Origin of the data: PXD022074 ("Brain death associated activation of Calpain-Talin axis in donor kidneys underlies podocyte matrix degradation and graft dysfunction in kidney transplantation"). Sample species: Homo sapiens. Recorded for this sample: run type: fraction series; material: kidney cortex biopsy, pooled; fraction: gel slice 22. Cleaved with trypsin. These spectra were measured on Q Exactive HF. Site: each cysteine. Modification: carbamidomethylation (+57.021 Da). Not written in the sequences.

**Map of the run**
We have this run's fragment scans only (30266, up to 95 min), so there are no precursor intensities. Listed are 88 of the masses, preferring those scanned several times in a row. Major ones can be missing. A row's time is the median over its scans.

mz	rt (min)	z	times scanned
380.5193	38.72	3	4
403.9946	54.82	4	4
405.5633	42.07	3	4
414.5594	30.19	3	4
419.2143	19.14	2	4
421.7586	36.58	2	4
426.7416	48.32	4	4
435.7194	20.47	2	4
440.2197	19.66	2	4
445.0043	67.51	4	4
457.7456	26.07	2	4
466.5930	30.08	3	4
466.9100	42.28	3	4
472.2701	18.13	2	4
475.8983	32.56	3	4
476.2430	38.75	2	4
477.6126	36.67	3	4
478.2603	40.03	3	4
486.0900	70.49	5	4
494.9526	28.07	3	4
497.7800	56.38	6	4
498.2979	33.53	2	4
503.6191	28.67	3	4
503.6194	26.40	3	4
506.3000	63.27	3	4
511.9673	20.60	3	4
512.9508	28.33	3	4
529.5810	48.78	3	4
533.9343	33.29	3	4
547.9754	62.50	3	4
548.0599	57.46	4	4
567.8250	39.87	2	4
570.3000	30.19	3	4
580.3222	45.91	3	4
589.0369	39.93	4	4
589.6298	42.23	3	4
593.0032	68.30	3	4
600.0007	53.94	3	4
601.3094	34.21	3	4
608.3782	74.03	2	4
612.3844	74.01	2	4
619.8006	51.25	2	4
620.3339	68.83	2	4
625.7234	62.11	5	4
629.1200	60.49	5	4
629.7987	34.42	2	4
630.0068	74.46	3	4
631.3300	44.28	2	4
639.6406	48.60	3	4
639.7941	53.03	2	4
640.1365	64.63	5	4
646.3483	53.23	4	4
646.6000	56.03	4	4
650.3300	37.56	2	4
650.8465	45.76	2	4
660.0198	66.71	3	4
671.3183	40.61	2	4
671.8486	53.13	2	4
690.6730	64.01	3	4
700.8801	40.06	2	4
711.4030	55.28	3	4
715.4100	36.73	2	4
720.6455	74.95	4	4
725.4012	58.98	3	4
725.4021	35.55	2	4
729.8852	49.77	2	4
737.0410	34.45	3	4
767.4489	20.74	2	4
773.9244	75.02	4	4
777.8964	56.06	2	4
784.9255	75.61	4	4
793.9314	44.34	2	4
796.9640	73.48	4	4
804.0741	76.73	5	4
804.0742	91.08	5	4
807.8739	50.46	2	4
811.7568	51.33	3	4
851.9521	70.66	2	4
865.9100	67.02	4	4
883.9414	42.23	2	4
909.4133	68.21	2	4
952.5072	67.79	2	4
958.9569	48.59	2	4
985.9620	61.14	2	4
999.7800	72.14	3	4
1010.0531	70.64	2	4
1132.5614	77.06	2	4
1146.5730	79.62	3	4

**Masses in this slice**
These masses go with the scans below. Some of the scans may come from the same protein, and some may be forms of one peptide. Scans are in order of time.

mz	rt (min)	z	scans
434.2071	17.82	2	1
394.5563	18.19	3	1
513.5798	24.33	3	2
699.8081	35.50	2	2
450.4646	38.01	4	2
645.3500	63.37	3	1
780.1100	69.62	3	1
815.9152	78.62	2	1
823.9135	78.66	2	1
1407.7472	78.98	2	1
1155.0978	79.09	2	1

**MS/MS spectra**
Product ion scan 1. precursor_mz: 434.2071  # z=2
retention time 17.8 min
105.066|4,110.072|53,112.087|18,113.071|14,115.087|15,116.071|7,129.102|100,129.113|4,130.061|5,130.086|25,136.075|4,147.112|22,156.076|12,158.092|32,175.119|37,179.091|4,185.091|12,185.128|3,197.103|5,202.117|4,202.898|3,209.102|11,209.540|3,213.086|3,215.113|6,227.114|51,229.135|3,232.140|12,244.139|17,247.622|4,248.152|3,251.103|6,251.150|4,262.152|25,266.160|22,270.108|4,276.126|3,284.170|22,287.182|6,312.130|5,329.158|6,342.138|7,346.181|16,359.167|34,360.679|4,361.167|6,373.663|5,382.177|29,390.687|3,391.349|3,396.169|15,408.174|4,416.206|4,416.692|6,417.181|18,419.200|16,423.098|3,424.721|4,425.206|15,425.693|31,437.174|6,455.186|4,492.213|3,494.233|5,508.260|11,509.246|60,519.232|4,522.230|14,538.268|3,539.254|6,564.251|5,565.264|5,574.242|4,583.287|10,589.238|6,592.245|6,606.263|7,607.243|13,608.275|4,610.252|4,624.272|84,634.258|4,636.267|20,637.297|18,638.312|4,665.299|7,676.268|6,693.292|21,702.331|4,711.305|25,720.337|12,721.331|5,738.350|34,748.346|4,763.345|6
Best candidate: SRDYNGR 99%
From: RNA-binding protein 3 (RBM3, P98179)
Identified fragments: 112.087 R-NH3 immonium; 129.113 R immonium; 136.075 Y immonium; 158.092 y1-NH3; 175.119 y1; 215.113 y2-NH3; 227.114 b2-NH3; 232.140 y2; 244.139 b2; 329.158 y3-NH3; 342.138 b3-NH3; 346.181 y3; 359.167 b3; 382.177 y6-NH3²⁺; 390.687 y6²⁺; 425.206 precursor-H2O²⁺; 425.693 precursor-NH3²⁺; 492.213 y4-NH3; 494.233 a4; 509.246 y4; 522.230 b4; 606.263 y5-H2O; 607.243 y5-NH3; 608.275 a5; 624.272 y5; 636.267 b5; 665.299 a6; 676.268 b6-NH3; 693.292 b6; 763.345 y6-NH3

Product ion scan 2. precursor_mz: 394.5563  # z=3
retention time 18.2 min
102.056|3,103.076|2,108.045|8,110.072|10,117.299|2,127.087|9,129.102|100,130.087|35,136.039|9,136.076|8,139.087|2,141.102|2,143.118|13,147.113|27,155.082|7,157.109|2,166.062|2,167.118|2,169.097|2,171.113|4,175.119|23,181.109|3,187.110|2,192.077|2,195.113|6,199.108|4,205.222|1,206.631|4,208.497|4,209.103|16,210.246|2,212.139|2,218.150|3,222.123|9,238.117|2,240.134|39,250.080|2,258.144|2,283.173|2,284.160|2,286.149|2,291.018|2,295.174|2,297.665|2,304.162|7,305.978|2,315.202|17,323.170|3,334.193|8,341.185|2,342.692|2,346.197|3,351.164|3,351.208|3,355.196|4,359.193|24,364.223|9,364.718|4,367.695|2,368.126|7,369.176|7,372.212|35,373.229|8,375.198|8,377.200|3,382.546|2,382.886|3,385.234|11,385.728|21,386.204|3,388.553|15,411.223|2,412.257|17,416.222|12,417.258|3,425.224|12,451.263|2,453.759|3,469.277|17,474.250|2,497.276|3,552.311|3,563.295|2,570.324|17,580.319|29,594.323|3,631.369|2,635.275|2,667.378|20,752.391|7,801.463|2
Best candidate: EKEKPTGPPAK 99%
From: Allograft inflammatory factor 1 (AIF1, P55008)
Identified fragments: 102.056 a1; 129.102 y1-H2O; 130.087 y1-NH3; 147.113 y1; 206.631 y4²⁺; 218.150 y2; 240.134 b2-H2O; 258.144 b2; 297.665 b5-H2O²⁺; 315.202 y3; 323.170 internal GPPA; 334.193 y7²⁺; 355.196 internal EKP; 359.193 a3; 369.176 b3-H2O; 388.553 precursor-H2O³⁺; 412.257 y4; 425.224 b8-H2O²⁺; 453.759 y9-H2O²⁺; 469.277 y5; 474.250 b9-NH3²⁺; 497.276 b4-H2O; 552.311 y6-H2O; 570.324 y6; 594.323 b5-H2O; 667.378 y7; 752.391 b7-H2O

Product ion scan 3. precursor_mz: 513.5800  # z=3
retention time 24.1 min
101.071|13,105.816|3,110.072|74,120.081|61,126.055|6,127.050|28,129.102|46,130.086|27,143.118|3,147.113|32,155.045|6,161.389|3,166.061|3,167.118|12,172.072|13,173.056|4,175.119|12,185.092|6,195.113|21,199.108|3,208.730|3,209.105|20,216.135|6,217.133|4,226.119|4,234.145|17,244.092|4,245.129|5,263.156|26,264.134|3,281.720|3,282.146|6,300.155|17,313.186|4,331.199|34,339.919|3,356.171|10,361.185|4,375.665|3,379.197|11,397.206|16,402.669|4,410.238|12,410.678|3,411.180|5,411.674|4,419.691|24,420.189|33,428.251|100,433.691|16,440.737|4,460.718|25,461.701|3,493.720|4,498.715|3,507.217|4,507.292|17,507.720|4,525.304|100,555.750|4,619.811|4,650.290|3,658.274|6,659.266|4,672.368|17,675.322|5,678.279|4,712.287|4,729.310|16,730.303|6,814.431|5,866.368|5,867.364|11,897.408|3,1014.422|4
Best candidate: GNQ(deam)DKDAHFPPPSK 65% / GN(deam)QDKDAHFPPPSK 25% / GNQDKDAHFPPPSK as its M+1 isotope 5%
From: OCIA domain-containing protein 2 (OCIAD2, Q56VL3)
Identified fragments for the first candidate: 110.072 H immonium; 120.081 F immonium; 129.102 y1-H2O; 130.086 y1-NH3; 147.113 y1; 155.045 b2-NH3; 167.118 internal PP-CO; 172.072 b2; 185.092 internal PS; 195.113 internal PP; 209.105 internal AH; 216.135 y2-H2O; 217.133 internal FP-CO; 234.145 y2; 244.092 internal NQ(deam); 245.129 internal FP; 263.156 y5²⁺; 264.134 internal PPS-H2O; 282.146 internal PPS; 313.186 y3-H2O; 331.199 y3; 356.171 internal AHF; 379.197 internal PPPS; 410.238 y4-H2O; 428.251 y4; 440.737 y8²⁺; 498.715 b9-H2O²⁺; 507.292 y5-H2O; 507.720 b9²⁺; 525.304 y5; 619.811 y11²⁺; 659.266 b6; 672.368 y6; 675.322 y12-H2O²⁺; 712.287 b7-H2O; 730.303 b7; 867.364 b8; 1014.422 b9

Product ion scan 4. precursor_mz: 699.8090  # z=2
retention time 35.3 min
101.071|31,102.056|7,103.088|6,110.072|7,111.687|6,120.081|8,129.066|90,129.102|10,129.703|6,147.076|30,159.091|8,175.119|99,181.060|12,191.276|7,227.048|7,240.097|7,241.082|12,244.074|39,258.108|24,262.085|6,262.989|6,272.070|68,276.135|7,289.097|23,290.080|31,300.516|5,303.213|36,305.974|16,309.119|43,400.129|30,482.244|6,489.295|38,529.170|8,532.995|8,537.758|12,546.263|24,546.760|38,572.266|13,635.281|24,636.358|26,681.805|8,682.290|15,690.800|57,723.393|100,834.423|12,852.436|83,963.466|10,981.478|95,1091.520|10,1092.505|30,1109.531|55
Best candidate: ECQEESFWKR 99%
From: OCIA domain-containing protein 2 (OCIAD2, Q56VL3)
Identified fragments: 101.071 Q immonium; 102.056 a1; 120.081 F immonium; 159.091 W immonium; 175.119 y1; 240.097 internal QE-H2O; 258.108 internal QE; 262.085 a2; 272.070 b2-H2O; 289.097 internal CQ; 290.080 b2; 303.213 y2; 400.129 b3-H2O; 482.244 y7-H2O²⁺; 489.295 y3; 529.170 b4-H2O; 546.263 y8-H2O²⁺; 546.760 y8-NH3²⁺; 635.281 y9²⁺; 636.358 y4; 690.800 precursor-H2O²⁺; 723.393 y5; 834.423 y6-H2O; 852.436 y6; 963.466 y7-H2O; 981.478 y7; 1091.520 y8-H2O; 1092.505 y8-NH3; 1109.531 y8

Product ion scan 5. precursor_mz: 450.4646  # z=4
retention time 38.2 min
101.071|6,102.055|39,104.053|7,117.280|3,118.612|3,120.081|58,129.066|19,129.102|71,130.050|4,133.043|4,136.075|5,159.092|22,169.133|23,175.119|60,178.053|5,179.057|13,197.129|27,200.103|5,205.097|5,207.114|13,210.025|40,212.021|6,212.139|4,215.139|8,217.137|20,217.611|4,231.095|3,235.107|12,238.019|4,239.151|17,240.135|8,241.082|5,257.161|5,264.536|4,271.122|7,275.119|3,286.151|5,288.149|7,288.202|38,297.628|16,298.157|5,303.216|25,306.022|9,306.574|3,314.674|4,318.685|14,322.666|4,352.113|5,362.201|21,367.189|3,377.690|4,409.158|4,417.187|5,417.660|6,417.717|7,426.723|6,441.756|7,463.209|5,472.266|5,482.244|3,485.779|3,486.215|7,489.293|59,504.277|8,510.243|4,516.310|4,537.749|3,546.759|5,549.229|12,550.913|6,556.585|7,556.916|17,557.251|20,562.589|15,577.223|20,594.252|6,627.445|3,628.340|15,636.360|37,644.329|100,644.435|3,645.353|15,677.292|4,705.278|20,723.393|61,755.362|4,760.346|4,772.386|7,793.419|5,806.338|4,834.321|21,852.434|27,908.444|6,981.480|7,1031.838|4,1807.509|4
Relative to scan 4, the neutral mass is about 400.23 Da heavier. Recurring here: scan 4's y1, y2, y3, y4, y5, y6 and y7.
Best candidate: IMRECQEESFWKR 99%
From: OCIA domain-containing protein 2 (OCIAD2, Q56VL3)
Identified fragments: 101.071 Q immonium; 102.055 E immonium; 104.053 M immonium; 120.081 F immonium; 133.043 C(cam) immonium; 159.092 W immonium; 175.119 y1; 217.137 a2; 303.216 y2; 318.685 y4²⁺; 362.201 y5²⁺; 417.717 y6-H2O²⁺; 426.723 y6²⁺; 472.266 y3-NH3; 489.293 y3; 546.759 y8-NH3²⁺; 562.589 y12³⁺; 577.223 internal MREC; 636.360 y4; 723.393 y5; 852.434 y6; 981.480 y7

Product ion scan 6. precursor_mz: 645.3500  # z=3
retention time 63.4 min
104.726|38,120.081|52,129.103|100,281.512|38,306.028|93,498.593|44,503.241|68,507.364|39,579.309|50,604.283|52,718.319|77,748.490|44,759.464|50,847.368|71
Best candidate: SLKLLGFLDVENTPCAR as its M+1 isotope 90%
From: Cytochrome c oxidase assembly protein COX20, mitochondrial (COX20, Q5RI15)
Identified fragments: 120.081 F immonium; 503.241 y4; 604.283 y5; 718.319 y6; 759.464 b7; 847.368 y7

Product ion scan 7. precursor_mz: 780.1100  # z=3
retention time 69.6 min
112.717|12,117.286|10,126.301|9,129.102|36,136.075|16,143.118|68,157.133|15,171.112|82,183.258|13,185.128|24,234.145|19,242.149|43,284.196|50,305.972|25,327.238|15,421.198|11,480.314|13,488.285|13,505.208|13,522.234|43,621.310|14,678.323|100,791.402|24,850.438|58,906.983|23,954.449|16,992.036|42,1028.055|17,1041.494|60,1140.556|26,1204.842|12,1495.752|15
Best candidate: VALAGLLGFGLGKVSYIGVCQSK as its M+1 isotope 99%
From: OCIA domain-containing protein 2 (OCIAD2, Q56VL3)
Identified fragments: 129.102 y1-H2O; 136.075 Y immonium; 143.118 a2; 157.133 internal AL-CO; 171.112 b2; 185.128 internal AL; 234.145 y2; 242.149 internal LAG; 284.196 b3; 505.208 y4-NH3; 522.234 y4; 621.310 y5; 678.323 y6; 791.402 y7; 850.438 y16²⁺; 906.983 y17²⁺; 992.036 y19²⁺; 1041.494 y9; 1140.556 y10

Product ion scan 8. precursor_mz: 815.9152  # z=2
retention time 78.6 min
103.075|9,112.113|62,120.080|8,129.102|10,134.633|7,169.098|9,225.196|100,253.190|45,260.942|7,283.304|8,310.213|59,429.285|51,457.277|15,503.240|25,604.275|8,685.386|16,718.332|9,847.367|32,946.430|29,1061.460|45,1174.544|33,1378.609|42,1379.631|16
Best candidate: (+26)-LLGFLDVENTPCAR 85%
From: Cytochrome c oxidase assembly protein COX20, mitochondrial (COX20, Q5RI15)
Identified fragments: 112.113 a1; 120.080 F immonium; 225.196 a2; 253.190 b2; 310.213 b3; 429.285 a4; 457.277 b4; 503.240 y4; 604.275 y5; 685.386 b6; 718.332 y6; 847.367 y7; 946.430 y8; 1061.460 y9; 1174.544 y10; 1378.609 y12

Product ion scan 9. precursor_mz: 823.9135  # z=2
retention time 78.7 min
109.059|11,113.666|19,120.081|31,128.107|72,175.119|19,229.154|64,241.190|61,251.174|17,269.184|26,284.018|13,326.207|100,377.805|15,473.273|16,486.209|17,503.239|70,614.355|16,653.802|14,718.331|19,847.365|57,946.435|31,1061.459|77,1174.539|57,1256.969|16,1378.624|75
Compared with scan 8, this peptide measures about 16.00 Da heavier. Shared peaks include that scan's y4, y6, y7, y8, y9, y10 and y12. Shifted by that mass: that scan's b2 to 269.184, b3 to 326.207, b4 to 473.273.
Best candidate: (ac)-LLGFLDVENTPCAR 85%
From: Cytochrome c oxidase assembly protein COX20, mitochondrial (COX20, Q5RI15)
Identified fragments: 120.081 F immonium; 128.107 a1; 175.119 y1; 241.190 a2; 251.174 b2-H2O; 269.184 b2; 326.207 b3; 473.273 b4; 486.209 y4-NH3; 503.239 y4; 718.331 y6; 847.365 y7; 946.435 y8; 1061.459 y9; 1174.539 y10; 1378.624 y12

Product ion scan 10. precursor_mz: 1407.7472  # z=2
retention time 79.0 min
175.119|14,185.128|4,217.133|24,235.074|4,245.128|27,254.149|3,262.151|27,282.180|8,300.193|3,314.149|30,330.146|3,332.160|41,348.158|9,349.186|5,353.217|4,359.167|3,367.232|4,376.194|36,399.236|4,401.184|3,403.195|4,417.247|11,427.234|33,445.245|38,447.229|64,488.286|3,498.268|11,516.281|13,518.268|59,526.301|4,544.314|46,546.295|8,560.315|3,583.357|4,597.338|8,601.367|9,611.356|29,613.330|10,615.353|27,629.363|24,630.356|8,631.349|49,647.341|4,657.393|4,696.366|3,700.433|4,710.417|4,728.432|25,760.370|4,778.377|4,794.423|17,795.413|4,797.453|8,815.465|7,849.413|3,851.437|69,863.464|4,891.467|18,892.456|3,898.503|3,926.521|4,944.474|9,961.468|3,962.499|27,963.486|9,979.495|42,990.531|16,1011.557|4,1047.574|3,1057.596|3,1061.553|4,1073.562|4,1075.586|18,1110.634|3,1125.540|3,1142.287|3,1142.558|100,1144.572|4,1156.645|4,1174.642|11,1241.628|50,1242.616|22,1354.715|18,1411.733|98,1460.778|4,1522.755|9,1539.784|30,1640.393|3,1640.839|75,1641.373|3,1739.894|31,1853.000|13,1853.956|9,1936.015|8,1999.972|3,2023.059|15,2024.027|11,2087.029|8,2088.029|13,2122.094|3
Best candidate: ALPFSLVSM(ox)LVTQGLVYQGYLAANSR 99%
From: OCIA domain-containing protein 2 (OCIAD2, Q56VL3)
Identified fragments: 175.119 y1; 185.128 b2; 235.074 internal SM(ox); 245.128 y2-NH3; 262.151 y2; 282.180 b3; 300.193 internal SLV; 314.149 internal PFS-H2O; 330.146 internal SM(ox)L-H2O; 332.160 internal PFS; 348.158 internal SM(ox)L; 359.167 y3-NH3; 376.194 y3; 445.245 internal LPFS; 447.229 y4; 488.286 a5; 498.268 b5-H2O; 516.281 b5; 518.268 y5; 544.314 internal PFSLV; 601.367 a6; 611.356 b6-H2O; 629.363 b6; 631.349 y6; 710.417 b7-H2O; 728.432 b7; 794.423 y7; 797.453 b8-H2O; 815.465 b8; 851.437 y8; 898.503 b9-CH4SO; 962.499 b9; 979.495 y9; 1075.586 b10; 1125.540 y10-NH3; 1142.558 y10; 1156.645 b11-H2O; 1174.642 b11; 1241.628 y11; 1354.715 y12; 1411.733 y13; 1460.778 b14; 1522.755 y14-NH3; 1539.784 y14; 1640.839 y15; 1739.894 y16; 1853.000 y17; 1936.015 y18-CH4SO; 2023.059 y19-CH4SO

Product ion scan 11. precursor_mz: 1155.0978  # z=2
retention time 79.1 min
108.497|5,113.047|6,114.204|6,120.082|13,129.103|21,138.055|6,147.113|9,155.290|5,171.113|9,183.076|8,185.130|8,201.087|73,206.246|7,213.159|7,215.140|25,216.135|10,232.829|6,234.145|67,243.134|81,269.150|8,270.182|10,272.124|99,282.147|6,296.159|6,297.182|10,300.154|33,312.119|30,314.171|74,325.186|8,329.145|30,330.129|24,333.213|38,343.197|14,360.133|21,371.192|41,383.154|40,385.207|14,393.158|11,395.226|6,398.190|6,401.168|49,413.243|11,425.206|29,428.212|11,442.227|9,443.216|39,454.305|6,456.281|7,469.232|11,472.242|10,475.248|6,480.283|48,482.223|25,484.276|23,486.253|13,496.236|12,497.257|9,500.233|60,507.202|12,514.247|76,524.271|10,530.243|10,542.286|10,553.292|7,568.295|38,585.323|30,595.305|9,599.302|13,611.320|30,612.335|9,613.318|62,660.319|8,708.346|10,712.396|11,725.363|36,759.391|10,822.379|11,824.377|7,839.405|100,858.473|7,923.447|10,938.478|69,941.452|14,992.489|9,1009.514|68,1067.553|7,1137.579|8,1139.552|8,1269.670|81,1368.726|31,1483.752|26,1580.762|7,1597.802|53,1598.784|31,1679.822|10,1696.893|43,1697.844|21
Best candidate: LEAEAVVNDVLFAVNNMFVSK 99%
From: GSK3B-interacting protein (GSKIP, Q9P0R6)
Identified fragments: 120.082 F immonium; 129.103 y1-H2O; 147.113 y1; 171.113 internal AV; 183.076 internal EA-H2O; 201.087 internal EA; 213.159 internal VL; 215.140 a2; 216.135 y2-H2O; 234.145 y2; 243.134 b2; 270.182 internal AVV; 272.124 internal AEA; 296.159 b3-H2O; 300.154 internal EAV; 312.119 internal EAE-H2O; 314.171 b3; 329.145 internal VND; 330.129 internal EAE; 333.213 y3; 360.133 internal NNM; 371.192 internal AEAV; 393.158 internal NMF; 401.168 internal EAEA; 425.206 b4-H2O; 428.212 internal VVND; 442.227 internal NDVL; 443.216 b4; 480.283 y4; 486.253 a5; 496.236 b5-H2O; 507.202 internal NNMF; 514.247 b5; 585.323 a6; 595.305 b6-H2O; 611.320 y5; 613.318 b6; 708.346 y6-NH3; 712.396 b7; 725.363 y6; 822.379 y7-NH3; 839.405 y7; 923.447 b9-H2O; 938.478 y8; 941.452 b9; 992.489 y9-NH3; 1009.514 y9; 1139.552 y10-NH3; 1269.670 y11; 1368.726 y12; 1483.752 y13; 1580.762 y14-NH3; 1597.802 y14; 1679.822 y15-NH3; 1696.893 y15

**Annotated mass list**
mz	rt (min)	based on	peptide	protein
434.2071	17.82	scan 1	SRDYNGR	RBM3
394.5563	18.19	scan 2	EKEKPTGPPAK	AIF1
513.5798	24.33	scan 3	GNQ(deam)DKDAHFPPPSK (modification uncertain)	OCIAD2
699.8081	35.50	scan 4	ECQEESFWKR	OCIAD2
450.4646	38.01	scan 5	IMRECQEESFWKR	OCIAD2
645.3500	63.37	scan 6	SLKLLGFLDVENTPCAR as its M+1 isotope	COX20
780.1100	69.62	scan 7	VALAGLLGFGLGKVSYIGVCQSK as its M+1 isotope	OCIAD2
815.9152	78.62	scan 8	(+26)-LLGFLDVENTPCAR	COX20
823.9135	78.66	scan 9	(ac)-LLGFLDVENTPCAR	COX20
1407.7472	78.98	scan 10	ALPFSLVSM(ox)LVTQGLVYQGYLAANSR	OCIAD2
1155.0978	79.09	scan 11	LEAEAVVNDVLFAVNNMFVSK	GSKIP

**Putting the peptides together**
- Scans 3, 4, 5, 7 and 10: 5 peptides of OCIA domain-containing protein 2 (OCIAD2, Q56VL3). These scans cover residues 8-21, 42-80 and 87-109 of its 154 residues.
- Scans 6, 8 and 9: 2 peptides of Cytochrome c oxidase assembly protein COX20, mitochondrial (COX20, Q5RI15). These scans cover residues 15-31 of its 118 residues.